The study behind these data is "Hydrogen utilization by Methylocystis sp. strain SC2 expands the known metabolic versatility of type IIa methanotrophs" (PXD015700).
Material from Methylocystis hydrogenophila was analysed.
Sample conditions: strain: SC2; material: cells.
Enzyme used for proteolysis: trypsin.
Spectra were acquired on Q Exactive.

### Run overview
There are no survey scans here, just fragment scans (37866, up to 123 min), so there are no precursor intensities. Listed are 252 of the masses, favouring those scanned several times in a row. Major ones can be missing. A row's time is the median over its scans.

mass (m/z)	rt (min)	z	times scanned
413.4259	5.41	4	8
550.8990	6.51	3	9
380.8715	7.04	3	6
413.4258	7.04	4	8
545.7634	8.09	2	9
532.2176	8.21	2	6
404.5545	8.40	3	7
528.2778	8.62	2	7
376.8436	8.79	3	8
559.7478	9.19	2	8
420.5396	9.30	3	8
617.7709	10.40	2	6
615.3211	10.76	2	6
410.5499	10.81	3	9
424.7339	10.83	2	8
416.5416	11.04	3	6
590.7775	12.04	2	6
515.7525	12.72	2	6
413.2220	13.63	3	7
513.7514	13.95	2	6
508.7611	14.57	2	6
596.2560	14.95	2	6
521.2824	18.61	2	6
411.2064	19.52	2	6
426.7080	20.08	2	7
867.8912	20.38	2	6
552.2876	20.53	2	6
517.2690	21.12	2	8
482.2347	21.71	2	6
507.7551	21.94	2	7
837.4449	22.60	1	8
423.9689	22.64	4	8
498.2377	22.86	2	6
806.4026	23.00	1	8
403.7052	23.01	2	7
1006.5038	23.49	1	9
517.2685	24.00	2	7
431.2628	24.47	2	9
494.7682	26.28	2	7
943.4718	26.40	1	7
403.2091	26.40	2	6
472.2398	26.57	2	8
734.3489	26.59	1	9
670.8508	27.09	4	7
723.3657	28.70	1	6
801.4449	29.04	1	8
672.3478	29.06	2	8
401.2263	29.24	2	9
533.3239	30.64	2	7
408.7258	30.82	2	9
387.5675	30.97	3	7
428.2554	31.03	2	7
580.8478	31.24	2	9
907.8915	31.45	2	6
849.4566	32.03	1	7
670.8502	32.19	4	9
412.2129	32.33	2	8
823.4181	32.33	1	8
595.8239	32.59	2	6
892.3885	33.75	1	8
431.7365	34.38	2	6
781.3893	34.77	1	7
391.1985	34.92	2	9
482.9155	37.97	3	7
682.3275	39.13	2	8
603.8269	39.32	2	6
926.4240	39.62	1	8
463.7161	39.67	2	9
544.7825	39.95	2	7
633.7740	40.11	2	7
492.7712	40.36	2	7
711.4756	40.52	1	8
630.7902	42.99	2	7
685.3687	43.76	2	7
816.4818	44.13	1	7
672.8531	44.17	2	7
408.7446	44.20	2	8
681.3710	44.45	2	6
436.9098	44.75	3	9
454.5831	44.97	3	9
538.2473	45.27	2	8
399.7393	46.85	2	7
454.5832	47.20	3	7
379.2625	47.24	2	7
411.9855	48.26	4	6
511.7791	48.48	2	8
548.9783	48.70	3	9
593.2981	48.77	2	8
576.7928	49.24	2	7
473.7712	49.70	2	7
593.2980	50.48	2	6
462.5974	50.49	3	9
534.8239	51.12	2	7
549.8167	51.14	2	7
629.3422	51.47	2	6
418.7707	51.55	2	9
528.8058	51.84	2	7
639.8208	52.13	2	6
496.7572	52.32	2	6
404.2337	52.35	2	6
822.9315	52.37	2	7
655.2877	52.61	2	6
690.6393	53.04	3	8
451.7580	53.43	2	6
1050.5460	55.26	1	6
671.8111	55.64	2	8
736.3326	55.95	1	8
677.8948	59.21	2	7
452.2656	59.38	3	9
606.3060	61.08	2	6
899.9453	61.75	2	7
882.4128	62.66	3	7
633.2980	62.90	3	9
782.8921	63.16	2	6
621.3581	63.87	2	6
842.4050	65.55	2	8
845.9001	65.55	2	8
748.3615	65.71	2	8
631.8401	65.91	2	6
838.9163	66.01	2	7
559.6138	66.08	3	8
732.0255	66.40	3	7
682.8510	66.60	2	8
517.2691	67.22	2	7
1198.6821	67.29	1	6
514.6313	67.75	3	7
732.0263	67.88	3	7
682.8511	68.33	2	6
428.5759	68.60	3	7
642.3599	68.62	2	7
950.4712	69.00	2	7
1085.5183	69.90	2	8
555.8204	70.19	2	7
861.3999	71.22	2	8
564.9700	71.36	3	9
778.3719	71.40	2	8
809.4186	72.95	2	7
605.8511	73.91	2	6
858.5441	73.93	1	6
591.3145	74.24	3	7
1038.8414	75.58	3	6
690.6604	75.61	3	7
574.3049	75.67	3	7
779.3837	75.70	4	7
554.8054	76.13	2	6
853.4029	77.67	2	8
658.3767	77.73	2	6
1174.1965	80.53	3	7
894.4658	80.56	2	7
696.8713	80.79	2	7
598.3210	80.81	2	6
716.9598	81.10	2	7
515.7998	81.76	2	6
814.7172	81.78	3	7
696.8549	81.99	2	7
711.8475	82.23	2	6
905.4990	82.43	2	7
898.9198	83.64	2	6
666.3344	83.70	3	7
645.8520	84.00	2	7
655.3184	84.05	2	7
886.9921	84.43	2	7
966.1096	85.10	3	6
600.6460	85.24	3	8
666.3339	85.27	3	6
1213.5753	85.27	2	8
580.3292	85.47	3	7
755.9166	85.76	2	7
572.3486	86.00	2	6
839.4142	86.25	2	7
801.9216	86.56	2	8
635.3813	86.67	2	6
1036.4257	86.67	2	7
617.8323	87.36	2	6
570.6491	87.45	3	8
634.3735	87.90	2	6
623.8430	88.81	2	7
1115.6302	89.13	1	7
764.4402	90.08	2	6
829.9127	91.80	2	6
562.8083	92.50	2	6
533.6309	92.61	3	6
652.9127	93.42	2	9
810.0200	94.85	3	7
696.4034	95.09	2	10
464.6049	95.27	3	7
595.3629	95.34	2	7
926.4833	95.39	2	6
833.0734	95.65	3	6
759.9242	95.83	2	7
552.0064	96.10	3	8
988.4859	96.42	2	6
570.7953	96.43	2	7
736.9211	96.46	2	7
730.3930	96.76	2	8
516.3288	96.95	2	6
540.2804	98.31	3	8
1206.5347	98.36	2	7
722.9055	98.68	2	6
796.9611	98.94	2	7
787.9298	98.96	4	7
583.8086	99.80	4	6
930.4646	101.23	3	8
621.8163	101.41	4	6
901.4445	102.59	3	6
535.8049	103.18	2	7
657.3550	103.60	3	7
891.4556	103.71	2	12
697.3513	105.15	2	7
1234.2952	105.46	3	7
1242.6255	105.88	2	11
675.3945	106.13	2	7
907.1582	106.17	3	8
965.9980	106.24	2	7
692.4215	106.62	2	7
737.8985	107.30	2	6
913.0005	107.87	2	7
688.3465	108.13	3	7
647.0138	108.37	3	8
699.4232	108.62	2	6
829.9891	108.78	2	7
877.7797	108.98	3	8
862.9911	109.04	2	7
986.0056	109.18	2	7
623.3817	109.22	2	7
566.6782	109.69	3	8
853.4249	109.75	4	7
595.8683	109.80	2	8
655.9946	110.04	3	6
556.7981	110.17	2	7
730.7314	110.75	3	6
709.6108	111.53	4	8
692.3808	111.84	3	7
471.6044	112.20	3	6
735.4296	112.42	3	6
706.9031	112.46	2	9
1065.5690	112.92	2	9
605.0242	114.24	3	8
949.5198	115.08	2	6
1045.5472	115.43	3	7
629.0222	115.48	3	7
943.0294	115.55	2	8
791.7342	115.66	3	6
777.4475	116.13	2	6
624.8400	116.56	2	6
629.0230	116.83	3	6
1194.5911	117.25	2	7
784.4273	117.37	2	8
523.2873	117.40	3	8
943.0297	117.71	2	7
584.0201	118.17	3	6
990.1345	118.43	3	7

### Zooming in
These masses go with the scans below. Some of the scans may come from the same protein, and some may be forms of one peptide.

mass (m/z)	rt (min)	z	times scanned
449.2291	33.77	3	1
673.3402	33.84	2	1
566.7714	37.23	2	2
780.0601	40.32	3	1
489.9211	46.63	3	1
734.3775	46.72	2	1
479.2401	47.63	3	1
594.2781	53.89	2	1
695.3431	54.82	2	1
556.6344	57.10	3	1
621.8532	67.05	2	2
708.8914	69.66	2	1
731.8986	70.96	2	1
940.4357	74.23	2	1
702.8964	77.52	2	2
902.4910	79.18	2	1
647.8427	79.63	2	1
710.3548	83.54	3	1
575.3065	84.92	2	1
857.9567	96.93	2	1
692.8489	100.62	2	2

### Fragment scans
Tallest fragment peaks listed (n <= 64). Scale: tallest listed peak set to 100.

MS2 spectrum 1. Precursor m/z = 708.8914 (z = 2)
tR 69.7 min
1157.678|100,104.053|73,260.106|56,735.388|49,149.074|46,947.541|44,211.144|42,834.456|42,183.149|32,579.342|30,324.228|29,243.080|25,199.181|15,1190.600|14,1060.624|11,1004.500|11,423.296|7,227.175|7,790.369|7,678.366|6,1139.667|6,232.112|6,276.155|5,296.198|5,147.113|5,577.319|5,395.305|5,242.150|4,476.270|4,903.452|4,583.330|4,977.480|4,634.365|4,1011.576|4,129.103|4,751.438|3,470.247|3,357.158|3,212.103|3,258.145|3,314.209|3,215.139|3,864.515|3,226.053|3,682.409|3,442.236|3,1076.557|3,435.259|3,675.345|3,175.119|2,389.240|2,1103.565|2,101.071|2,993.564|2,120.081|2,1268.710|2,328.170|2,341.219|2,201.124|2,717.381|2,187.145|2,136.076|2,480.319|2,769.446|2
Putative peptide: MQPLLVGTTSIEK
Reliability: 99%
Runners-up: none
What each peak is:
1157.678|100 "y11",104.053|73 "Imm-M",260.106|56 "b2",735.388|49 "y7",149.074|46 "?",947.541|44 "y9",211.144|42 "int PL",834.456|42 "y8",183.149|32 "int PL-28",579.342|30 "y11^2+",324.228|29 "int PLL",243.080|25 "b2-17",199.181|15 "int LL-28",1190.600|14 "?",1060.624|11 "y10",1004.500|11 "?",423.296|7 "int PLLV",227.175|7 "int LL",790.369|7 "?",678.366|6 "y6",1139.667|6 "y11-18",232.112|6 "a2",276.155|5 "y2",296.198|5 "?",147.113|5 "y1",577.319|5 "y5",395.305|5 "?",242.150|4 "?",476.270|4 "y4",903.452|4 "?",583.330|4 "b5",977.480|4 "?",634.365|4 "y12-18^2+",1011.576|4 "?",129.103|4 "y1-18",751.438|3 "?",470.247|3 "b4",357.158|3 "b3",212.103|3 "?",258.145|3 "y2-18",314.209|3 "?",215.139|3 "?",864.515|3 "?",226.053|3 "?",682.409|3 "?",442.236|3 "?",1076.557|3 "?",435.259|3 "?",675.345|3 "?",175.119|2 "?",389.240|2 "y3",1103.565|2 "?",101.071|2 "Imm-Q",993.564|2 "?",120.081|2 "?",1268.710|2 "y12-17",328.170|2 "?",341.219|2 "?",201.124|2 "int SI",717.381|2 "y7-18",187.145|2 "?",136.076|2 "?",480.319|2 "int PLLVG",769.446|2 "?"

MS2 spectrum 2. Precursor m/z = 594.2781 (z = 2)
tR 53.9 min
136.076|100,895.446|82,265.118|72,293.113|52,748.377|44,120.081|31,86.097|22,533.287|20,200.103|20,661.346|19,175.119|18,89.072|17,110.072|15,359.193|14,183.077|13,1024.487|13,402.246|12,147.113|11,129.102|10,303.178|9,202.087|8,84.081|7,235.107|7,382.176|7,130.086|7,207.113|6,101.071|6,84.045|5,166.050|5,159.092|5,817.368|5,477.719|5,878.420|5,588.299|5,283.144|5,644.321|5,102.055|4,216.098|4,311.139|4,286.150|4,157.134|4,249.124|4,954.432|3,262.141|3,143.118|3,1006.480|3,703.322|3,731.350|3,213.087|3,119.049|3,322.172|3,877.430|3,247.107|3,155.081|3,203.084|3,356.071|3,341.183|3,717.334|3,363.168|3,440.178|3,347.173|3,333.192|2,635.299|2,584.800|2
Putative peptide: YEFSQMVQR
Reliability: 99%
Runners-up: none
What each peak is:
136.076|100 "Imm-Y",895.446|82 "y7",265.118|72 "a2",293.113|52 "b2",748.377|44 "y6",120.081|31 "Imm-F",86.097|22 "?",533.287|20 "y4",200.103|20 "?",661.346|19 "y5",175.119|18 "y1",89.072|17 "?",110.072|15 "?",359.193|14 "?",183.077|13 "?",1024.487|13 "y8",402.246|12 "y3",147.113|11 "?",129.102|10 "?",303.178|9 "y2",202.087|8 "?",84.081|7 "?",235.107|7 "int FS",382.176|7 "?",130.086|7 "?",207.113|6 "int FS-28",101.071|6 "Imm-Q",84.045|5 "Imm-E-18",166.050|5 "?",159.092|5 "?",817.368|5 "?",477.719|5 "?",878.420|5 "y7-17",588.299|5 "?",283.144|5 "?",644.321|5 "y5-17",102.055|4 "Imm-E",216.098|4 "int SQ",311.139|4 "?",286.150|4 "y2-17",157.134|4 "?",249.124|4 "?",954.432|3 "?",262.141|3 "?",143.118|3 "?",1006.480|3 "y8-18",703.322|3 "?",731.350|3 "y6-17",213.087|3 "?",119.049|3 "?",322.172|3 "?",877.430|3 "y7-18",247.107|3 "?",155.081|3 "?",203.084|3 "?",356.071|3 "?",341.183|3 "?",717.334|3 "?",363.168|3 "int FSQ",440.178|3 "b3",347.173|3 "?",333.192|2 "?",635.299|2 "?",584.800|2 "?"

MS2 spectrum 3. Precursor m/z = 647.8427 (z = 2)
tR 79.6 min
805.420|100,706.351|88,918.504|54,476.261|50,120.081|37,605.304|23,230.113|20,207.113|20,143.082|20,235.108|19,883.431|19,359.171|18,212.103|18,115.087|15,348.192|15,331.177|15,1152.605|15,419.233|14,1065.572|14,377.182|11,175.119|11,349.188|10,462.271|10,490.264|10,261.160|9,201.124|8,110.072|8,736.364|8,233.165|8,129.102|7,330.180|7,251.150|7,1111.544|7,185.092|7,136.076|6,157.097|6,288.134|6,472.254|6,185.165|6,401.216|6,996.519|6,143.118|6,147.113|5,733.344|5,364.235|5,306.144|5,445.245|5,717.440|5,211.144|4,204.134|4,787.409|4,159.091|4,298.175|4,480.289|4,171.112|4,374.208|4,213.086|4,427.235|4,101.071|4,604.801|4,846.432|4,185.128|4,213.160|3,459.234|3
Putative peptide: AASFLVTEGPFR
Reliability: 99%
Runners-up: none
What each peak is:
805.420|100 "y7",706.351|88 "y6",918.504|54 "y8",476.261|50 "y4",120.081|37 "Imm-F",605.304|23 "y5",230.113|20 "b3",207.113|20 "int SF-28",143.082|20 "b2",235.108|19 "int SF",883.431|19 "?",359.171|18 "b4-18",212.103|18 "b3-18",115.087|15 "a2",348.192|15 "int SFL",331.177|15 "?",1152.605|15 "y10",419.233|14 "?",1065.572|14 "y9",377.182|11 "b4",175.119|11 "y1",349.188|10 "a4",462.271|10 "a5",490.264|10 "b5",261.160|9 "int FL",201.124|8 "int VT",110.072|8 "?",736.364|8 "?",233.165|8 "int FL-28",129.102|7 "?",330.180|7 "int SFL-18",251.150|7 "?",1111.544|7 "?",185.092|7 "?",136.076|6 "?",157.097|6 "?",288.134|6 "int ASF-18",472.254|6 "b5-18",185.165|6 "int LV-28",401.216|6 "?",996.519|6 "?",143.118|6 "?",147.113|5 "?",733.344|5 "?",364.235|5 "?",306.144|5 "int ASF",445.245|5 "?",717.440|5 "?",211.144|4 "?",204.134|4 "?",787.409|4 "y7-18",159.091|4 "?",298.175|4 "?",480.289|4 "?",171.112|4 "?",374.208|4 "?",213.086|4 "?",427.235|4 "?",101.071|4 "?",604.801|4 "?",846.432|4 "?",185.128|4 "?",213.160|3 "int LV",459.234|3 "y4-17"

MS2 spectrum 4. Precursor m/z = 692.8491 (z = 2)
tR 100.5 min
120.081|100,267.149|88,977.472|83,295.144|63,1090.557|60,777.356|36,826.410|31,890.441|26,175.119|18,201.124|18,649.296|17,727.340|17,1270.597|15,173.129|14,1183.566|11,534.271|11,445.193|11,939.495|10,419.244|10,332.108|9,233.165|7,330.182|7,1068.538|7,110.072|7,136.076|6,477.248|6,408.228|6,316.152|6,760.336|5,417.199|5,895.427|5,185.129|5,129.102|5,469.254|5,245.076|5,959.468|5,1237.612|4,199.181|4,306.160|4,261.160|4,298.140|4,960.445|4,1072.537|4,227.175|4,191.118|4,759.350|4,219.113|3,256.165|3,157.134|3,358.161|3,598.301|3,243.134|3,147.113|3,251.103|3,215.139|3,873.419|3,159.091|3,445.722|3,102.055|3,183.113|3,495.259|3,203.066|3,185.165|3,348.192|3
Putative peptide: FFLSLQDDLMR
Reliability: 99%
Runners-up: none
What each peak is:
120.081|100 "Imm-F",267.149|88 "a2",977.472|83 "y8",295.144|63 "b2",1090.557|60 "y9",777.356|36 "y6",826.410|31 "?",890.441|26 "y7",175.119|18 "y1",201.124|18 "int LS",649.296|17 "y5",727.340|17 "?",1270.597|15 "?",173.129|14 "int LS-28",1183.566|11 "?",534.271|11 "y4",445.193|11 "?",939.495|10 "?",419.244|10 "y3",332.108|9 "?",233.165|7 "int FL-28",330.182|7 "int FLS-18",1068.538|7 "?",110.072|7 "?",136.076|6 "?",477.248|6 "b4-18",408.228|6 "b3",316.152|6 "?",760.336|5 "y6-17",417.199|5 "?",895.427|5 "?",185.129|5 "?",129.102|5 "?",469.254|5 "?",245.076|5 "?",959.468|5 "y8-18",1237.612|4 "?",199.181|4 "?",306.160|4 "y2",261.160|4 "int FL",298.140|4 "?",960.445|4 "y8-17",1072.537|4 "y9-18",227.175|4 "?",191.118|4 "?",759.350|4 "y6-18",219.113|3 "?",256.165|3 "?",157.134|3 "?",358.161|3 "?",598.301|3 "?",243.134|3 "?",147.113|3 "?",251.103|3 "?",215.139|3 "?",873.419|3 "y7-17",159.091|3 "?",445.722|3 "y7^2+",102.055|3 "?",183.113|3 "int LS-18",495.259|3 "b4",203.066|3 "?",185.165|3 "?",348.192|3 "int FLS"

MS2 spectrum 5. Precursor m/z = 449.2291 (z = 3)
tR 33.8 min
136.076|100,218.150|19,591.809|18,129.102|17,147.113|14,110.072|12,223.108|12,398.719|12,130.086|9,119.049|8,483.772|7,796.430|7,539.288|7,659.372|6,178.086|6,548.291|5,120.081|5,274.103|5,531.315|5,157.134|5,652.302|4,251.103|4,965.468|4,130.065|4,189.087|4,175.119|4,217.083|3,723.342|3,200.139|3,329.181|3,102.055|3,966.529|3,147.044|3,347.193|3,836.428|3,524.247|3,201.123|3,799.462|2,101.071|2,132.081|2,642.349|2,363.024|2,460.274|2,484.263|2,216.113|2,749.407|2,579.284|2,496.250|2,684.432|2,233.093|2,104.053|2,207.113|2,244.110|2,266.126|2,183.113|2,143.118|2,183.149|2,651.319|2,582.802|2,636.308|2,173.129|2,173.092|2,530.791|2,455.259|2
Putative peptide: YSEGLHQALEAK
Reliability: 99%
Runners-up: none
What each peak is:
136.076|100 "Imm-Y",218.150|19 "y2",591.809|18 "y11^2+",129.102|17 "y1-18",147.113|14 "y1",110.072|12 "Imm-H",223.108|12 "a2",398.719|12 "y7^2+",130.086|9 "y1-17",119.049|8 "?",483.772|7 "y9^2+",796.430|7 "y7",539.288|7 "y10-18^2+",659.372|6 "y6",178.086|6 "?",548.291|5 "y10^2+",120.081|5 "?",274.103|5 "int SEG",531.315|5 "y5",157.134|5 "?",652.302|4 "?",251.103|4 "b2",965.468|4 "?",130.065|4 "?",189.087|4 "int SE-28",175.119|4 "?",217.083|3 "int SE",723.342|3 "?",200.139|3 "y2-18",329.181|3 "y3-18",102.055|3 "Imm-E",966.529|3 "y9",147.044|3 "?",347.193|3 "y3",836.428|3 "?",524.247|3 "?",201.123|3 "y2-17",799.462|2 "?",101.071|2 "Imm-Q",132.081|2 "?",642.349|2 "y6-17",363.024|2 "?",460.274|2 "y4",484.263|2 "?",216.113|2 "?",749.407|2 "?",579.284|2 "?",496.250|2 "?",684.432|2 "?",233.093|2 "b2-18",104.053|2 "?",207.113|2 "?",244.110|2 "?",266.126|2 "int HQ",183.113|2 "?",143.118|2 "?",183.149|2 "?",651.319|2 "?",582.802|2 "y11-18^2+",636.308|2 "?",173.129|2 "?",173.092|2 "?",530.791|2 "?",455.259|2 "y8^2+"

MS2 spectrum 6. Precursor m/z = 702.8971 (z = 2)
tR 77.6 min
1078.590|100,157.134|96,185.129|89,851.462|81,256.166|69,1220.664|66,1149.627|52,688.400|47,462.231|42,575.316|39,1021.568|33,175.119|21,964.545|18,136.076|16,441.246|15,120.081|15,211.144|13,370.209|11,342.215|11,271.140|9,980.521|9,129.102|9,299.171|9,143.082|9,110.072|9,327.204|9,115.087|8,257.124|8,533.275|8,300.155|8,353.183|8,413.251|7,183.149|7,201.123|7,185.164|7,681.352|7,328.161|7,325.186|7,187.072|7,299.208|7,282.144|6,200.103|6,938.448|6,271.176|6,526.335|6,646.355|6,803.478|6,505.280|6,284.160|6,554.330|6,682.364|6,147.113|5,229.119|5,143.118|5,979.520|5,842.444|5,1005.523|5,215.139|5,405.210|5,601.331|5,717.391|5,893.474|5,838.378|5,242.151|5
Putative peptide: ALAAGGLYIIGTER
Reliability: 50%
Runners-up: AIAAGGLYIIGTER (prob. 50%)
What each peak is, taking the likeliest candidate:
1078.590|100 "y10",157.134|96 "a2",185.129|89 "b2",851.462|81 "y7",256.166|69 "b3",1220.664|66 "y12",1149.627|52 "y11",688.400|47 "y6",462.231|42 "y4",575.316|39 "y5",1021.568|33 "y9",175.119|21 "y1",964.545|18 "y8",136.076|16 "Imm-Y",441.246|15 "b6",120.081|15 "?",211.144|13 "?",370.209|11 "?",342.215|11 "?",271.140|9 "?",980.521|9 "?",129.102|9 "?",299.171|9 "int AGGL",143.082|9 "int AA",110.072|9 "?",327.204|9 "b4",115.087|8 "int AA-28",257.124|8 "int AAGG",533.275|8 "?",300.155|8 "?",353.183|8 "?",413.251|7 "a6",183.149|7 "?",201.123|7 "?",185.164|7 "?",681.352|7 "?",328.161|7 "?",325.186|7 "?",187.072|7 "?",299.208|7 "a4",282.144|6 "?",200.103|6 "int AAG",938.448|6 "?",271.176|6 "?",526.335|6 "a7",646.355|6 "?",803.478|6 "?",505.280|6 "?",284.160|6 "?",554.330|6 "b7",682.364|6 "?",147.113|5 "?",229.119|5 "?",143.118|5 "?",979.520|5 "?",842.444|5 "?",1005.523|5 "?",215.139|5 "?",405.210|5 "y3",601.331|5 "?",717.391|5 "b8",893.474|5 "?",838.378|5 "?",242.151|5 "?"

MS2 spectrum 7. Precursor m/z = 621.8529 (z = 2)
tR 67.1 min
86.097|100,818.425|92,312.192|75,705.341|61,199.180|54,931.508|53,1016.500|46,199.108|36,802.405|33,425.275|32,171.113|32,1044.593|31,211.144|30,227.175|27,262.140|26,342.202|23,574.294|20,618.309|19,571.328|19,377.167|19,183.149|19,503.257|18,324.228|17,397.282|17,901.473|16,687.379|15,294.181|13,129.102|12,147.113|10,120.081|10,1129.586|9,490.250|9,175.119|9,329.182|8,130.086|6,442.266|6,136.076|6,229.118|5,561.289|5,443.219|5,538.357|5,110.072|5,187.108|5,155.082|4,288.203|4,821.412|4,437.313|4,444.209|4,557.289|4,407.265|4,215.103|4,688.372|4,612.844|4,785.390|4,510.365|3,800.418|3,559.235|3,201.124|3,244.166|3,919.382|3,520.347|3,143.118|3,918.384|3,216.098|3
Putative peptide: TPLIISGAIDDK
Reliability: 99%
Runners-up: none
What each peak is:
86.097|100 "Imm-L/I",818.425|92 "y8",312.192|75 "b3",705.341|61 "y7",199.180|54 "?",931.508|53 "y9",1016.500|46 "?",199.108|36 "b2",802.405|33 "?",425.275|32 "b4",171.113|32 "a2",1044.593|31 "y10",211.144|30 "int PL",227.175|27 "?",262.140|26 "y2",342.202|23 "?",574.294|20 "?",618.309|19 "y6",571.328|19 "y11^2+",377.167|19 "y3",183.149|19 "int PL-28",503.257|18 "?",324.228|17 "int PLI",397.282|17 "a4",901.473|16 "?",687.379|15 "?",294.181|13 "b3-18",129.102|12 "y1-18",147.113|10 "y1",120.081|10 "?",1129.586|9 "?",490.250|9 "y4",175.119|9 "?",329.182|8 "int ISGA",130.086|6 "y1-17",442.266|6 "?",136.076|6 "?",229.118|5 "int ID",561.289|5 "y5",443.219|5 "?",538.357|5 "b5",110.072|5 "?",187.108|5 "?",155.082|4 "?",288.203|4 "?",821.412|4 "?",437.313|4 "int PLII",444.209|4 "?",557.289|4 "?",407.265|4 "b4-18",215.103|4 "?",688.372|4 "?",612.844|4 "precursor-18^2+",785.390|4 "?",510.365|3 "a5",800.418|3 "y8-18",559.235|3 "?",201.124|3 "int IS",244.166|3 "?",919.382|3 "?",520.347|3 "b5-18",143.118|3 "?",918.384|3 "?",216.098|3 "int SGA"
Probably mixed in: ILDVDLAGAAER/2 at m/z 621.84, with y1 175.119, b2 227.175, b3 342.202, y5 503.257, y6 574.294, y7 687.379, y8 802.405, y9 901.473, y10 1016.500, y11 1129.586

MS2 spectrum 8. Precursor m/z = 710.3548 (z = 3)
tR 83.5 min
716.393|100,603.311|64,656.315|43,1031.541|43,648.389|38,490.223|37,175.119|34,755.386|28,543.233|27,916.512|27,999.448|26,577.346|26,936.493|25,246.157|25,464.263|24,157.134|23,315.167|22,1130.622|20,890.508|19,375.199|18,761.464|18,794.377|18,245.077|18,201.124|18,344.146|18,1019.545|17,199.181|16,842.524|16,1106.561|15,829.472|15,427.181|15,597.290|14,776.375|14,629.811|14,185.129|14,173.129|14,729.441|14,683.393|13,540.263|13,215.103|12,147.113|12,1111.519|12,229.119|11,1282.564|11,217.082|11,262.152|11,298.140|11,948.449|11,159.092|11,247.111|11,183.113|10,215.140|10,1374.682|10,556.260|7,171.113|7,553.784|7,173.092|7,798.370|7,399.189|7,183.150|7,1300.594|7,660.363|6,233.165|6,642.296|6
Putative peptide: GHNYAIVDEVDSILIDEAR
Reliability: 99%
Runners-up: none
What each peak is:
716.393|100 "y6",603.311|64 "y5",656.315|43 "b6",1031.541|43 "y9",648.389|38 "?",490.223|37 "y4",175.119|34 "y1",755.386|28 "b7",543.233|27 "b5",916.512|27 "y8",999.448|26 "b9",577.346|26 "?",936.493|25 "?",246.157|25 "y2",464.263|24 "?",157.134|23 "int AI-28",315.167|22 "?",1130.622|20 "y10",890.508|19 "?",375.199|18 "y3",761.464|18 "?",794.377|18 "?",245.077|18 "int DE",201.124|18 "int SI",344.146|18 "int VDE",1019.545|17 "?",199.181|16 "?",842.524|16 "?",1106.561|15 "?",829.472|15 "y7",427.181|15 "?",597.290|14 "?",776.375|14 "?",629.811|14 "?",185.129|14 "int AI",173.129|14 "int SI-28",729.441|14 "?",683.393|13 "?",540.263|13 "?",215.103|12 "int VD",147.113|12 "?",1111.519|12 "?",229.119|11 "int EV",1282.564|11 "b12-18",217.082|11 "int DE-28",262.152|11 "?",298.140|11 "?",948.449|11 "?",159.092|11 "?",247.111|11 "?",183.113|10 "int SI-18",215.140|10 "?",1374.682|10 "y12",556.260|7 "?",171.113|7 "?",553.784|7 "?",173.092|7 "?",798.370|7 "?",399.189|7 "?",183.150|7 "?",1300.594|7 "b12",660.363|6 "?",233.165|6 "?",642.296|6 "?"

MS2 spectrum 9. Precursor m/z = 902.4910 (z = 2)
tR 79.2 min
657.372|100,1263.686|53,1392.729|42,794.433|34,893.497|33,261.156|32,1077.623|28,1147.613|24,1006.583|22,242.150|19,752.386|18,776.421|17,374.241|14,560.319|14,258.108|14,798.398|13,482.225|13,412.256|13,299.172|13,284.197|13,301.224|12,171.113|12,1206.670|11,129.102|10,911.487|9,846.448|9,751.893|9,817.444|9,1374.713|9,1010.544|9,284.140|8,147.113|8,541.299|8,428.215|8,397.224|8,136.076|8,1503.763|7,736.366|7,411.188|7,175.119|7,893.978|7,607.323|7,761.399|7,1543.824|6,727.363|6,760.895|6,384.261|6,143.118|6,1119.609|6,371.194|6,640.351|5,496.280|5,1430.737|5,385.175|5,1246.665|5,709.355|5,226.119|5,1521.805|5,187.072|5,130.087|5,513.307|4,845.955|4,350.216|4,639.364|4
Putative peptide: LGLQEGEAIVHPWINK
Reliability: 99%
Runners-up: none
What each peak is:
657.372|100 "y5",1263.686|53 "y11",1392.729|42 "y12",794.433|34 "y6",893.497|33 "y7",261.156|32 "y2",1077.623|28 "y9",1147.613|24 "b11",1006.583|22 "y8",242.150|19 "int LQ",752.386|18 "y13-17^2+",776.421|17 "?",374.241|14 "y3",560.319|14 "y4",258.108|14 "int QE",798.398|13 "b8",482.225|13 "?",412.256|13 "b4",299.172|13 "int GLQ",284.197|13 "b3",301.224|12 "?",171.113|12 "b2",1206.670|11 "y10",129.102|10 "y1-18",911.487|9 "b9",846.448|9 "?",751.893|9 "y13-18^2+",817.444|9 "y14^2+",1374.713|9 "y12-18",1010.544|9 "b10",284.140|8 "int PW",147.113|8 "y1",541.299|8 "b5",428.215|8 "int GLQE",397.224|8 "int PWI",136.076|8 "?",1503.763|7 "y13-17",736.366|7 "?",411.188|7 "?",175.119|7 "?",893.978|7 "precursor-17^2+",607.323|7 "?",761.399|7 "y13^2+ isotope",1543.824|6 "b14",727.363|6 "b7",760.895|6 "y13^2+",384.261|6 "a4",143.118|6 "a2",1119.609|6 "?",371.194|6 "int LQE",640.351|5 "y5-17",496.280|5 "?",1430.737|5 "b13",385.175|5 "?",1246.665|5 "y11-17",709.355|5 "b7-18",226.119|5 "?",1521.805|5 "?",187.072|5 "int EG",130.087|5 "y1-17",513.307|4 "a5",845.955|4 "y15^2+",350.216|4 "?",639.364|4 "?"

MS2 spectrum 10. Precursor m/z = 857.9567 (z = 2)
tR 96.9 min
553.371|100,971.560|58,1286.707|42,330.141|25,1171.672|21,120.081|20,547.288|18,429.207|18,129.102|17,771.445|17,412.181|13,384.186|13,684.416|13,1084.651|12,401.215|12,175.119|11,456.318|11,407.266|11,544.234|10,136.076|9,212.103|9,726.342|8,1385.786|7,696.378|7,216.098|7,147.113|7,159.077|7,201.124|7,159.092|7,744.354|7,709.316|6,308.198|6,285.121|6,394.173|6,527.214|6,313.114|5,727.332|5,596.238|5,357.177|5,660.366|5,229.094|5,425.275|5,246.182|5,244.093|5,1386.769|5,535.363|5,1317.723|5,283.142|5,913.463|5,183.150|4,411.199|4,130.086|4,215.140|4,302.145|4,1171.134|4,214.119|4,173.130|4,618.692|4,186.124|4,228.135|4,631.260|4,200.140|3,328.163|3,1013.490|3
Putative peptide: TGGNVDSILSSMPPLVK
Reliability: 99%
Runners-up: none
What each peak is:
553.371|100 "y5",971.560|58 "y9",1286.707|42 "y12",330.141|25 "b4",1171.672|21 "y11",120.081|20 "?",547.288|18 "?",429.207|18 "b5",129.102|17 "y1-18",771.445|17 "y7",412.181|13 "b5-17",384.186|13 "?",684.416|13 "y6",1084.651|12 "y10",401.215|12 "a5",175.119|11 "?",456.318|11 "y4",407.266|11 "int PPLV",544.234|10 "b6",136.076|9 "?",212.103|9 "?",726.342|8 "b8-18",1385.786|7 "?",696.378|7 "?",216.098|7 "b3",147.113|7 "y1",159.077|7 "b2",201.124|7 "int SI",159.092|7 "?",744.354|7 "b8",709.316|6 "?",308.198|6 "int PPL",285.121|6 "?",394.173|6 "?",527.214|6 "b6-17",313.114|5 "b4-17",727.332|5 "b8-17",596.238|5 "?",357.177|5 "?",660.366|5 "?",229.094|5 "int GGN",425.275|5 "?",246.182|5 "y2",244.093|5 "?",1386.769|5 "?",535.363|5 "?",1317.723|5 "?",283.142|5 "?",913.463|5 "?",183.150|4 "?",411.199|4 "b5-18",130.086|4 "y1-17",215.140|4 "?",302.145|4 "a4",1171.134|4 "?",214.119|4 "int NV",173.130|4 "int SI-28",618.692|4 "?",186.124|4 "int NV-28",228.135|4 "?",631.260|4 "?",200.140|3 "?",328.163|3 "int GGNV",1013.490|3 "b11-18"

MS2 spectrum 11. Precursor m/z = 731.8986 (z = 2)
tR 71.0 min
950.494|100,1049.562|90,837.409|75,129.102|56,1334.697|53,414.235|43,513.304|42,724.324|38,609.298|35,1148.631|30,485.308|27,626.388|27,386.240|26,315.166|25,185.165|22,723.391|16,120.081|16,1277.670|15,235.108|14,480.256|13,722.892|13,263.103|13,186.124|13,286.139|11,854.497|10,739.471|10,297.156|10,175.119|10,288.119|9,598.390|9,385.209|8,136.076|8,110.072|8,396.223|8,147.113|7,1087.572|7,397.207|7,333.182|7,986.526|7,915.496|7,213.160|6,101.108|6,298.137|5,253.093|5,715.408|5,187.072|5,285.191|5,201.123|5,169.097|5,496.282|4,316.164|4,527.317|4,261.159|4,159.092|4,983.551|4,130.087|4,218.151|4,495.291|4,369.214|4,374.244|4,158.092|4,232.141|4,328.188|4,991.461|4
Putative peptide: KGEVVIIDEFTGR
Reliability: 99%
Runners-up: none
What each peak is:
950.494|100 "y8",1049.562|90 "y9",837.409|75 "y7",129.102|56 "?",1334.697|53 "y12",414.235|43 "b4",513.304|42 "b5",724.324|38 "y6",609.298|35 "y5",1148.631|30 "y10",485.308|27 "a5",626.388|27 "b6",386.240|26 "a4",315.166|25 "b3",185.165|22 "int VI-28",723.391|16 "precursor-17^2+",120.081|16 "Imm-F",1277.670|15 "y11",235.108|14 "?",480.256|13 "y4",722.892|13 "precursor-18^2+",263.103|13 "?",186.124|13 "b2",286.139|11 "int GEV",854.497|10 "b8",739.471|10 "b7",297.156|10 "b3-18",175.119|10 "y1",288.119|9 "?",598.390|9 "a6",385.209|8 "int GEVV",136.076|8 "?",110.072|8 "?",396.223|8 "b4-18",147.113|7 "?",1087.572|7 "?",397.207|7 "b4-17",333.182|7 "?",986.526|7 "?",915.496|7 "?",213.160|6 "int VI",101.108|6 "a1",298.137|5 "b3-17",253.093|5 "?",715.408|5 "?",187.072|5 "int GE",285.191|5 "?",201.123|5 "?",169.097|5 "b2-17",496.282|4 "b5-17",316.164|4 "y3-17",527.317|4 "?",261.159|4 "?",159.092|4 "?",983.551|4 "?",130.087|4 "?",218.151|4 "?",495.291|4 "b5-18",369.214|4 "?",374.244|4 "?",158.092|4 "y1-17",232.141|4 "y2",328.188|4 "int EVV",991.461|4 "?"

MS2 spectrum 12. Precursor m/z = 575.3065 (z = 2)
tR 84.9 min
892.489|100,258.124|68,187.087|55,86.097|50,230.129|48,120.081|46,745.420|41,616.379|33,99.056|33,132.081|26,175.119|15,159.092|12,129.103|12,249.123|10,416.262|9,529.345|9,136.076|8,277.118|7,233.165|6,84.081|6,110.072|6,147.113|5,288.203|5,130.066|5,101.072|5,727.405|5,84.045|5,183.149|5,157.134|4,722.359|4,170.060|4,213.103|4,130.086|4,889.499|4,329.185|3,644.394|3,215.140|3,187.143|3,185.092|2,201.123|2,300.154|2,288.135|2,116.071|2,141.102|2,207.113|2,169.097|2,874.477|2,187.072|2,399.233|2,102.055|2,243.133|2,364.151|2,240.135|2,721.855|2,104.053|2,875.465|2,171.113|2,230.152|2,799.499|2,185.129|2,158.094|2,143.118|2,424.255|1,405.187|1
Putative peptide: AWFESLQLR
Reliability: 99%
Runners-up: none
What each peak is:
892.489|100 "y7",258.124|68 "b2",187.087|55 "?",86.097|50 "Imm-L/I",230.129|48 "a2",120.081|46 "Imm-F",745.420|41 "y6",616.379|33 "y5",99.056|33 "?",132.081|26 "?",175.119|15 "y1",159.092|12 "Imm-W",129.103|12 "?",249.123|10 "int FE-28",416.262|9 "y3",529.345|9 "y4",136.076|8 "?",277.118|7 "int FE",233.165|6 "?",84.081|6 "?",110.072|6 "?",147.113|5 "?",288.203|5 "y2",130.066|5 "?",101.072|5 "Imm-Q",727.405|5 "y6-18",84.045|5 "Imm-E-18",183.149|5 "?",157.134|4 "?",722.359|4 "?",170.060|4 "?",213.103|4 "?",130.086|4 "?",889.499|4 "?",329.185|3 "?",644.394|3 "?",215.140|3 "?",187.143|3 "?",185.092|2 "?",201.123|2 "int SL",300.154|2 "?",288.135|2 "?",116.071|2 "?",141.102|2 "?",207.113|2 "?",169.097|2 "?",874.477|2 "y7-18",187.072|2 "?",399.233|2 "y3-17",102.055|2 "Imm-E",243.133|2 "?",364.151|2 "int FES",240.135|2 "?",721.855|2 "?",104.053|2 "?",875.465|2 "y7-17",171.113|2 "?",230.152|2 "?",799.499|2 "?",185.129|2 "?",158.094|2 "y1-17",143.118|2 "?",424.255|1 "?",405.187|1 "?"

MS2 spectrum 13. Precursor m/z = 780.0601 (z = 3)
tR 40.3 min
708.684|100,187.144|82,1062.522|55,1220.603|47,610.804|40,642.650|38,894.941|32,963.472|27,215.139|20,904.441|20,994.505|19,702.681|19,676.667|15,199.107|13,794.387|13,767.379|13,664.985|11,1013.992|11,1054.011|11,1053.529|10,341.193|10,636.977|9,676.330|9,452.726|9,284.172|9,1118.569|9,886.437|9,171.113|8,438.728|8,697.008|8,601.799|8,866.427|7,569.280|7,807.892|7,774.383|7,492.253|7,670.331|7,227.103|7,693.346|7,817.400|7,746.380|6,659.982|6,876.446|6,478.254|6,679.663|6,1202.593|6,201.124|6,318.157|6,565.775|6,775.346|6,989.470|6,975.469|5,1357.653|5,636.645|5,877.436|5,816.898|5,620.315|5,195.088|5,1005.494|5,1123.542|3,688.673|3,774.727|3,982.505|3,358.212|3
Putative peptide: TLPTHGVQFHPESITSQHGHK
Reliability: 99%
Runners-up: none
What each peak is:
708.684|100 "y19^3+",187.144|82 "a2",1062.522|55 "y19^2+",1220.603|47 "y11",610.804|40 "y11^2+",642.650|38 "?",894.941|32 "y16^2+",963.472|27 "y17^2+",215.139|20 "b2",904.441|20 "?",994.505|19 "y9",702.681|19 "?",676.667|15 "y18^3+ isotope",199.107|13 "int PT",794.387|13 "y7",767.379|13 "?",664.985|11 "?",1013.992|11 "y18^2+",1054.011|11 "y19-17^2+",1053.529|10 "?",341.193|10 "y3",636.977|9 "?",676.330|9 "y18^3+",452.726|9 "?",284.172|9 "y2",1118.569|9 "b10",886.437|9 "y16-17^2+",171.113|8 "int PT-28",438.728|8 "?",697.008|8 "?",601.799|8 "y11-18^2+",866.427|7 "y15^2+",569.280|7 "?",807.892|7 "y14-18^2+",774.383|7 "precursor-17^3+",492.253|7 "int PTHGV",670.331|7 "y12-18^2+",227.103|7 "int PE",693.346|7 "y6",817.400|7 "y14^2+ isotope",746.380|6 "y20^3+",659.982|6 "?",876.446|6 "?",478.254|6 "y4",679.663|6 "?",1202.593|6 "y11-18",201.124|6 "int SI",318.157|6 "?",565.775|6 "?",775.346|6 "?",989.470|6 "?",975.469|5 "?",1357.653|5 "y12",636.645|5 "?",877.436|5 "?",816.898|5 "y14^2+",620.315|5 "int PTHGVQ",195.088|5 "int HG",1005.494|5 "?",1123.542|3 "y10",688.673|3 "?",774.727|3 "?",982.505|3 "?",358.212|3 "?"

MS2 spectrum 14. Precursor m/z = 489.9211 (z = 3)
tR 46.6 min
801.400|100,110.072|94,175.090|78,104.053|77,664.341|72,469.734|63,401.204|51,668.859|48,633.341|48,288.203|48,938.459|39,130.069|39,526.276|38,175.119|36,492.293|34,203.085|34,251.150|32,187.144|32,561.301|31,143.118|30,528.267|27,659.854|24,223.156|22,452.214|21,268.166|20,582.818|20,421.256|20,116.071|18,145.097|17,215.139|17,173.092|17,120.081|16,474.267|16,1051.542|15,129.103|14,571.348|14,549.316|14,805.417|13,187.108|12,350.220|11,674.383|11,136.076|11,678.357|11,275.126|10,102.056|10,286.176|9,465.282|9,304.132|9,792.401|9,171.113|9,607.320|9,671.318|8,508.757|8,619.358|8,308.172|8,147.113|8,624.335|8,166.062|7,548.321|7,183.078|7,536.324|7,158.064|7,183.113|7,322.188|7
Putative peptide: MATILHHGDAVFR
Reliability: 99%
Runners-up: none
What each peak is:
801.400|100 "y7",110.072|94 "Imm-H",175.090|78 "a2",104.053|77 "Imm-M",664.341|72 "y6",469.734|63 "y8^2+",401.204|51 "y7^2+",668.859|48 "y12^2+",633.341|48 "y11^2+",288.203|48 "?",938.459|39 "y8",130.069|39 "?",526.276|38 "y9^2+",175.119|36 "y1",492.293|34 "y4",203.085|34 "b2",251.150|32 "int LH",187.144|32 "int TI-28",561.301|31 "?",143.118|30 "int AV-28",528.267|27 "?",659.854|24 "y12-18^2+",223.156|22 "int LH-28",452.214|21 "?",268.166|20 "int ATI-18",582.818|20 "y10^2+",421.256|20 "y3",116.071|18 "?",145.097|17 "int AT-28",215.139|17 "int TI",173.092|17 "int AT",120.081|16 "Imm-F",474.267|16 "?",1051.542|15 "y9",129.103|14 "?",571.348|14 "?",549.316|14 "?",805.417|13 "?",187.108|12 "?",350.220|11 "?",674.383|11 "?",136.076|11 "?",678.357|11 "?",275.126|10 "int HH",102.056|10 "?",286.176|9 "int ATI",465.282|9 "int TILH",304.132|9 "b3",792.401|9 "?",171.113|9 "int AV",607.320|9 "y5",671.318|8 "?",508.757|8 "?",619.358|8 "?",308.172|8 "?",147.113|8 "?",624.335|8 "y11-18^2+",166.062|7 "?",548.321|7 "?",183.078|7 "?",536.324|7 "?",158.064|7 "?",183.113|7 "?",322.188|7 "y2"

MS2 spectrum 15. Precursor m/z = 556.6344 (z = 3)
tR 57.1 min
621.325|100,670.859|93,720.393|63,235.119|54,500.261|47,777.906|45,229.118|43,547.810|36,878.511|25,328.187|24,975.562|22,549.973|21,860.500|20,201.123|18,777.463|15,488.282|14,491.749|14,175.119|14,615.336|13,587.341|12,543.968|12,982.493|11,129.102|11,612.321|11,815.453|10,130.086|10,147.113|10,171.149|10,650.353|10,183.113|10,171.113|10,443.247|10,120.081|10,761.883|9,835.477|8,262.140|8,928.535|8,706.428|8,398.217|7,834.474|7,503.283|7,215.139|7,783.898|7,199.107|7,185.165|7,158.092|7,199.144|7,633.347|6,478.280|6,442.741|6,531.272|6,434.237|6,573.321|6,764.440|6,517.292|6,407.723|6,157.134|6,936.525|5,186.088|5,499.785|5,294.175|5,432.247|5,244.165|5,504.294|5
Putative peptide: LDVVEIPTNRPVC[Carbamidomethyl]R
Reliability: 99%
Runners-up: none
What each peak is:
621.325|100 "y10^2+",670.859|93 "y11^2+",720.393|63 "y12^2+",235.119|54 "?",500.261|47 "y8^2+",777.906|45 "y13^2+",229.118|43 "b2",547.810|36 "?",878.511|25 "?",328.187|24 "b3",975.562|22 "?",549.973|21 "?",860.500|20 "?",201.123|18 "a2",777.463|15 "?",488.282|14 "?",491.749|14 "y8-17^2+",175.119|14 "y1",615.336|13 "?",587.341|12 "?",543.968|12 "?",982.493|11 "y8-17",129.102|11 "?",612.321|11 "y10-18^2+",815.453|10 "?",130.086|10 "?",147.113|10 "?",171.149|10 "int VV-28",650.353|10 "?",183.113|10 "?",171.113|10 "int PT-28",443.247|10 "?",120.081|10 "?",761.883|9 "?",835.477|8 "?",262.140|8 "?",928.535|8 "?",706.428|8 "?",398.217|7 "?",834.474|7 "?",503.283|7 "?",215.139|7 "?",783.898|7 "?",199.107|7 "int PT",185.165|7 "?",158.092|7 "y1-17",199.144|7 "int VV",633.347|6 "?",478.280|6 "?",442.741|6 "?",531.272|6 "y4",434.237|6 "?",573.321|6 "?",764.440|6 "?",517.292|6 "?",407.723|6 "?",157.134|6 "?",936.525|5 "?",186.088|5 "?",499.785|5 "?",294.175|5 "?",432.247|5 "?",244.165|5 "?",504.294|5 "?"

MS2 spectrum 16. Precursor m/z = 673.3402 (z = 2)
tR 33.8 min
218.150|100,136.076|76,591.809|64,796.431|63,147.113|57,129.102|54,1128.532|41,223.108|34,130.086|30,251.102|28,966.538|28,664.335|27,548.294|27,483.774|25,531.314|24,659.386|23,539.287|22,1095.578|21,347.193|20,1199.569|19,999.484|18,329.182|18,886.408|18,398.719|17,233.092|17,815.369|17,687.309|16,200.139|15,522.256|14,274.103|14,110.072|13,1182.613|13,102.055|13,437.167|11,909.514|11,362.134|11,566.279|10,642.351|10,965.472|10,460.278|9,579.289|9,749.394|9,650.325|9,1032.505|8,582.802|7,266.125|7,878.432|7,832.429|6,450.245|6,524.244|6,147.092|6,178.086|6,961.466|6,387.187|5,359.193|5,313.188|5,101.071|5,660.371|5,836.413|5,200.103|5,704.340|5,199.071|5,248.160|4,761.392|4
The same neutral mass as scan 5, in a different charge state and at about the same time. Shared peaks include scan 5's y4, y5, y7, y7^2+, y9, y9^2+, y10^2+ and y11^2+.
Putative peptide: YSEGLHQALEAK
Reliability: 99%
Runners-up: none
What each peak is:
218.150|100 "y2",136.076|76 "Imm-Y",591.809|64 "y11^2+",796.431|63 "y7",147.113|57 "y1",129.102|54 "y1-18",1128.532|41 "b10",223.108|34 "a2",130.086|30 "y1-17",251.102|28 "b2",966.538|28 "y9",664.335|27 "precursor-18^2+",548.294|27 "y10^2+",483.774|25 "y9^2+",531.314|24 "y5",659.386|23 "?",539.287|22 "y10-18^2+",1095.578|21 "y10",347.193|20 "y3",1199.569|19 "b11",999.484|18 "b9",329.182|18 "y3-18",886.408|18 "b8",398.719|17 "y7^2+",233.092|17 "b2-18",815.369|17 "b7",687.309|16 "b6",200.139|15 "y2-18",522.256|14 "?",274.103|14 "int SEG",110.072|13 "Imm-H",1182.613|13 "y11",102.055|13 "Imm-E",437.167|11 "b4",909.514|11 "y8",362.134|11 "b3-18",566.279|10 "?",642.351|10 "y6-17",965.472|10 "?",460.278|9 "y4",579.289|9 "?",749.394|9 "?",650.325|9 "?",1032.505|8 "?",582.802|7 "y11-18^2+",266.125|7 "int HQ",878.432|7 "?",832.429|6 "?",450.245|6 "int LHQA",524.244|6 "?",147.092|6 "?",178.086|6 "?",961.466|6 "?",387.187|5 "int SEGL",359.193|5 "?",313.188|5 "int QAL",101.071|5 "Imm-Q",660.371|5 "?",836.413|5 "?",200.103|5 "int QA",704.340|5 "?",199.071|5 "?",248.160|4 "?",761.392|4 "?"

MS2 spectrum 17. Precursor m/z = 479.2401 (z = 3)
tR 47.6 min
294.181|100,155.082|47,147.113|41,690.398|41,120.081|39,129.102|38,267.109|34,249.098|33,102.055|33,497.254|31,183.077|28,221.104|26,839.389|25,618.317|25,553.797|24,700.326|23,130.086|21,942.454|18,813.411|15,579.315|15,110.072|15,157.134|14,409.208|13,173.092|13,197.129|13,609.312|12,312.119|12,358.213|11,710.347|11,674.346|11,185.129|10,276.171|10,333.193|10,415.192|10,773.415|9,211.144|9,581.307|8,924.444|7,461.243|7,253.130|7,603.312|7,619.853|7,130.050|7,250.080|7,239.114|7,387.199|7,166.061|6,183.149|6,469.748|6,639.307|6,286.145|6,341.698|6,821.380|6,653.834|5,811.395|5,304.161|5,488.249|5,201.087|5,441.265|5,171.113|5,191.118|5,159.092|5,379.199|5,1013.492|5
Putative peptide: EAEIREEVADFK
Reliability: 99%
Runners-up: none
What each peak is:
294.181|100 "y2",155.082|47 "?",147.113|41 "y1",690.398|41 "?",120.081|39 "Imm-F",129.102|38 "y1-18",267.109|34 "?",249.098|33 "?",102.055|33 "a1",497.254|31 "y8^2+",183.077|28 "b2-18",221.104|26 "?",839.389|25 "b7-18",618.317|25 "y10^2+",553.797|24 "y9^2+",700.326|23 "?",130.086|21 "y1-17",942.454|18 "?",813.411|15 "?",579.315|15 "y5",110.072|15 "?",157.134|14 "?",409.208|13 "y3",173.092|13 "a2",197.129|13 "?",609.312|12 "y10-18^2+",312.119|12 "b3-18",358.213|11 "?",710.347|11 "b6-18",674.346|11 "?",185.129|10 "?",276.171|10 "y2-18",333.193|10 "?",415.192|10 "int REE",773.415|9 "?",211.144|9 "?",581.307|8 "b5-18",924.444|7 "?",461.243|7 "?",253.130|7 "?",603.312|7 "?",619.853|7 "?",130.050|7 "?",250.080|7 "?",239.114|7 "?",387.199|7 "?",166.061|6 "?",183.149|6 "?",469.748|6 "?",639.307|6 "?",286.145|6 "?",341.698|6 "?",821.380|6 "?",653.834|5 "y11^2+",811.395|5 "?",304.161|5 "?",488.249|5 "y8-18^2+",201.087|5 "b2",441.265|5 "?",171.113|5 "int VA",191.118|5 "?",159.092|5 "?",379.199|5 "?",1013.492|5 "?"

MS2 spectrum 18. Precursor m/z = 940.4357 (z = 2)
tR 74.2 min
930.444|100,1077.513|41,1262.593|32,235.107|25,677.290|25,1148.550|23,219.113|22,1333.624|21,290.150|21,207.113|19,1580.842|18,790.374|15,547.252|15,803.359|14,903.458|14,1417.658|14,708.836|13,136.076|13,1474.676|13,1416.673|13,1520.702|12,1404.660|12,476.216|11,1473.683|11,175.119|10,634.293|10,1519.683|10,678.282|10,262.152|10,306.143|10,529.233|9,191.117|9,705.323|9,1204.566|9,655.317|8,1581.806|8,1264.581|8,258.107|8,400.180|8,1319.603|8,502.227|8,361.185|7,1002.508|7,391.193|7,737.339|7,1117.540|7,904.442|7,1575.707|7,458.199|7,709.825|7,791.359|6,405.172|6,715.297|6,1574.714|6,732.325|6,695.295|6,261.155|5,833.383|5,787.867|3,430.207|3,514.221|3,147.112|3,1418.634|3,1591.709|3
Putative peptide: AFAADAANAFPQAGWESR
Reliability: 99%
Runners-up: none
What each peak is:
930.444|100 "y8",1077.513|41 "y9",1262.593|32 "y11",235.107|25 "?",677.290|25 "?",1148.550|23 "y10",219.113|22 "b2",1333.624|21 "y12",290.150|21 "b3",207.113|19 "?",1580.842|18 "?",790.374|15 "?",547.252|15 "b6",803.359|14 "b9",903.458|14 "?",1417.658|14 "?",708.836|13 "?",136.076|13 "?",1474.676|13 "?",1416.673|13 "?",1520.702|12 "?",1404.660|12 "y13",476.216|11 "b5",1473.683|11 "?",175.119|10 "y1",634.293|10 "y5",1519.683|10 "y14",678.282|10 "?",262.152|10 "y2",306.143|10 "?",529.233|9 "b6-18",191.117|9 "a2",705.323|9 "y6",1204.566|9 "?",655.317|8 "?",1581.806|8 "?",1264.581|8 "?",258.107|8 "int AAD",400.180|8 "?",1319.603|8 "?",502.227|8 "?",361.185|7 "b4",1002.508|7 "?",391.193|7 "y3",737.339|7 "?",1117.540|7 "?",904.442|7 "?",1575.707|7 "?",458.199|7 "b5-18",709.825|7 "?",791.359|6 "?",405.172|6 "?",715.297|6 "b8-17",1574.714|6 "?",732.325|6 "b8",695.295|6 "?",261.155|5 "?",833.383|5 "y7",787.867|3 "?",430.207|3 "int NAFP",514.221|3 "?",147.112|3 "?",1418.634|3 "?",1591.709|3 "?"

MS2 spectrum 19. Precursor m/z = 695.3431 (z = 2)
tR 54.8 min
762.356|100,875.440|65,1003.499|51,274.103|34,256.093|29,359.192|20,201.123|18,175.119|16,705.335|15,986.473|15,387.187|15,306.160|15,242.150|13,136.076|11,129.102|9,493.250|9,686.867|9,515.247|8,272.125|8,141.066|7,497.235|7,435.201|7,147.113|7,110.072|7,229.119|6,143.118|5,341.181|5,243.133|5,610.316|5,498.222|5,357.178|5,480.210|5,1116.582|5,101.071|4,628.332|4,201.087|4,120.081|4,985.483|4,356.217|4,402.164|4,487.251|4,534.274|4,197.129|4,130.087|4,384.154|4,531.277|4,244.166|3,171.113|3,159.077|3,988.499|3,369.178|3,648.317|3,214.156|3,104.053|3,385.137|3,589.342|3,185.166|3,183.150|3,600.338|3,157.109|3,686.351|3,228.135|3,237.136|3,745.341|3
Putative peptide: GTDIQLGGNVEMR
Reliability: 99%
Runners-up: none
What each peak is:
762.356|100 "y7",875.440|65 "y8",1003.499|51 "y9",274.103|34 "b3",256.093|29 "b3-18",359.192|20 "a4",201.123|18 "int DI-28",175.119|16 "y1",705.335|15 "y6",986.473|15 "y9-17",387.187|15 "b4",306.160|15 "y2",242.150|13 "int IQ",136.076|11 "?",129.102|9 "?",493.250|9 "y9-18^2+",686.867|9 "?",515.247|8 "b5",272.125|8 "?",141.066|7 "b2-18",497.235|7 "b5-18",435.201|7 "y3",147.113|7 "?",110.072|7 "?",229.119|6 "int DI",143.118|5 "int LG-28",341.181|5 "?",243.133|5 "?",610.316|5 "b6-18",498.222|5 "b5-17",357.178|5 "int DIQ",480.210|5 "?",1116.582|5 "y10",101.071|4 "Imm-Q",628.332|4 "b6",201.087|4 "?",120.081|4 "?",985.483|4 "y9-18",356.217|4 "?",402.164|4 "?",487.251|4 "a5",534.274|4 "y4",197.129|4 "?",130.087|4 "?",384.154|4 "?",531.277|4 "?",244.166|3 "?",171.113|3 "int LG",159.077|3 "b2",988.499|3 "?",369.178|3 "b4-18",648.317|3 "y5",214.156|3 "int IQ-28",104.053|3 "Imm-M",385.137|3 "?",589.342|3 "?",185.166|3 "?",183.150|3 "?",600.338|3 "a6",157.109|3 "y1-18",686.351|3 "?",228.135|3 "int LGG",237.136|3 "?",745.341|3 "?"

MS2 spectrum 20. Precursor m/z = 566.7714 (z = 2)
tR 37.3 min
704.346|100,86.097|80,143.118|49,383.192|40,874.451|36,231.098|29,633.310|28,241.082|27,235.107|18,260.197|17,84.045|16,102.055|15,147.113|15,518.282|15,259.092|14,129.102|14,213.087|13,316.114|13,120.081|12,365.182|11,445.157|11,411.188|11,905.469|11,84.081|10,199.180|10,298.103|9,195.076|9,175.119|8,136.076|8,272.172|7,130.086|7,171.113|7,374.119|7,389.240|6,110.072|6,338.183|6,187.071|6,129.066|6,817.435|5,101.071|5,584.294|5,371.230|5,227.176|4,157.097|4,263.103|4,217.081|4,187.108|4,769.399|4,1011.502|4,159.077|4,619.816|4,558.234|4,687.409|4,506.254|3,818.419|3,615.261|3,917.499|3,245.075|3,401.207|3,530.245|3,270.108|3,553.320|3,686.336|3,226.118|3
Putative peptide: EEGIADEEIK
Reliability: 50%
Runners-up: EEGIADEELK (prob. 50%)
What each peak is, taking the likeliest candidate:
704.346|100 "y6",86.097|80 "Imm-L/I",143.118|49 "int GI-28",383.192|40 "?",874.451|36 "y8",231.098|29 "a2",633.310|28 "y5",241.082|27 "b2-18",235.107|18 "?",260.197|17 "y2",84.045|16 "Imm-E-18",102.055|15 "a1",147.113|15 "y1",518.282|15 "y4",259.092|14 "b2",129.102|14 "y1-18",213.087|13 "?",316.114|13 "b3",120.081|12 "?",365.182|11 "?",445.157|11 "int ADEE",411.188|11 "b4-18",905.469|11 "?",84.081|10 "Imm-K-17",199.180|10 "?",298.103|9 "b3-18",195.076|9 "?",175.119|8 "?",136.076|8 "?",272.172|7 "?",130.086|7 "y1-17",171.113|7 "int GI",374.119|7 "int DEE",389.240|6 "y3",110.072|6 "?",338.183|6 "?",187.071|6 "int EG",129.066|6 "?",817.435|5 "y7",101.071|5 "?",584.294|5 "?",371.230|5 "y3-18",227.176|4 "?",157.097|4 "?",263.103|4 "?",217.081|4 "int DE-28",187.108|4 "?",769.399|4 "?",1011.502|4 "?",159.077|4 "int EG-28",619.816|4 "?",558.234|4 "?",687.409|4 "?",506.254|3 "?",818.419|3 "?",615.261|3 "b6",917.499|3 "?",245.075|3 "int DE",401.207|3 "?",530.245|3 "?",270.108|3 "?",553.320|3 "?",686.336|3 "y6-18",226.118|3 "?"

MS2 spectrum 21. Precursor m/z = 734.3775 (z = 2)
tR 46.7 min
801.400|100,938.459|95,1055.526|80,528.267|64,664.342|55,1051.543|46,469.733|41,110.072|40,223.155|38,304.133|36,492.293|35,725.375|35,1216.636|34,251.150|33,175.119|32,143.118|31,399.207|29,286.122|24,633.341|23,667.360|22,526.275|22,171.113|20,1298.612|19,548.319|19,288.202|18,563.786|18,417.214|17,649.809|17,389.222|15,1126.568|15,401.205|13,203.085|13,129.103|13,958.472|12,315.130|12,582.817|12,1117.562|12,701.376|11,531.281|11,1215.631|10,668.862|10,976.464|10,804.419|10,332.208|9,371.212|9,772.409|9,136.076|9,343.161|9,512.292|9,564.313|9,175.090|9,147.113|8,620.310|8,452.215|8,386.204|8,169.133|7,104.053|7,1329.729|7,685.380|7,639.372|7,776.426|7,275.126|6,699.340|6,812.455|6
The same neutral mass as scan 14, in a different charge state and at about the same time. Recurring here: scan 14's y7^2+, y8, y8^2+, y9, y9^2+, y10^2+, y11^2+ and y12^2+.
Putative peptide: MATILHHGDAVFR
Reliability: 99%
Runners-up: none
What each peak is:
801.400|100 "y7",938.459|95 "y8",1055.526|80 "?",528.267|64 "?",664.342|55 "y6",1051.543|46 "y9",469.733|41 "y8^2+",110.072|40 "Imm-H",223.155|38 "int LH-28",304.133|36 "b3",492.293|35 "y4",725.375|35 "precursor-18^2+",1216.636|34 "?",251.150|33 "int LH",175.119|32 "y1",143.118|31 "int AV-28",399.207|29 "b4-18",286.122|24 "b3-18",633.341|23 "y11^2+",667.360|22 "b6",526.275|22 "y9^2+",171.113|20 "int AV",1298.612|19 "?",548.319|19 "?",288.202|18 "?",563.786|18 "?",417.214|17 "b4",649.809|17 "?",389.222|15 "a4",1126.568|15 "?",401.205|13 "y7^2+",203.085|13 "b2",129.103|13 "?",958.472|12 "?",315.130|12 "?",582.817|12 "y10^2+",1117.562|12 "?",701.376|11 "?",531.281|11 "?",1215.631|10 "?",668.862|10 "y12^2+",976.464|10 "b9",804.419|10 "b7",332.208|9 "?",371.212|9 "?",772.409|9 "?",136.076|9 "?",343.161|9 "int GDAV",512.292|9 "b5-18",564.313|9 "?",175.090|9 "a2",147.113|8 "?",620.310|8 "?",452.215|8 "?",386.204|8 "?",169.133|7 "?",104.053|7 "Imm-M",1329.729|7 "?",685.380|7 "?",639.372|7 "?",776.426|7 "a7",275.126|6 "int HH",699.340|6 "?",812.455|6 "?"

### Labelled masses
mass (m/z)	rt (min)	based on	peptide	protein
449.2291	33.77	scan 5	YSEGLHQALEAK	secA
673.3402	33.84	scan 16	YSEGLHQALEAK	secA
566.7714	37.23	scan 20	EEGIADEEIK (I or L uncertain)	secA
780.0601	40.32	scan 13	TLPTHGVQFHPESITSQHGHK	Aminodeoxychorismate/anthranilate synthase component II (A0ABX6EKN2)
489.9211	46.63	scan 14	MATILHHGDAVFR	Aminodeoxychorismate/anthranilate synthase component II (A0ABX6EKN2)
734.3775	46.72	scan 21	MATILHHGDAVFR	Aminodeoxychorismate/anthranilate synthase component II (A0ABX6EKN2)
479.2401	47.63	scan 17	EAEIREEVADFK	secA
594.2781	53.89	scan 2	YEFSQMVQR	secA
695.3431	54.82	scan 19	GTDIQLGGNVEMR	secA
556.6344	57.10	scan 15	LDVVEIPTNRPVC[Carbamidomethyl]R	a variant or close relative of secA
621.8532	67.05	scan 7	TPLIISGAIDDK	secA
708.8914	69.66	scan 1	MQPLLVGTTSIEK	secA
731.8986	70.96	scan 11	KGEVVIIDEFTGR	secA
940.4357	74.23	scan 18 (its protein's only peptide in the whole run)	AFAADAANAFPQAGWESR	FtsX-like permease family protein (A0ABX6EDH9) (rests on one peptide)
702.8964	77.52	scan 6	ALAAGGLYIIGTER (I or L uncertain)	secA
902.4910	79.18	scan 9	LGLQEGEAIVHPWINK	secA
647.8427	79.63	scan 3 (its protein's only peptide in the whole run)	AASFLVTEGPFR	Isoprenylcysteine carboxylmethyltransferase family protein (A0ABX6EMF0) (rests on one peptide)
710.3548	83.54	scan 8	GHNYAIVDEVDSILIDEAR	secA
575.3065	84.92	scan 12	AWFESLQLR	a variant or close relative of hemF
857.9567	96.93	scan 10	TGGNVDSILSSMPPLVK	hemF
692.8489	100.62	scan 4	FFLSLQDDLMR	secA

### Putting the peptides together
- Scans 1, 2, 4, 5, 6, 7, 8, 9, 11, 15, 16, 17, 19 and 20: 13 peptides of Protein translocase subunit SecA (secA, A0A3G8M881, Methylocystis rosea) or of its close relatives.
- Scans 10 and 12: 2 peptides of Oxygen-dependent coproporphyrinogen-III oxidase (hemF, A0A3G8M3K7, Methylocystis rosea) or of its close relatives.
- Scans 13, 14 and 21: 2 peptides of Aminodeoxychorismate/anthranilate synthase component II (F7D13_15185, A0ABX6EKN2, Methylocystis rosea). These scans cover residues 106-118 and 161-181 of its 204 residues.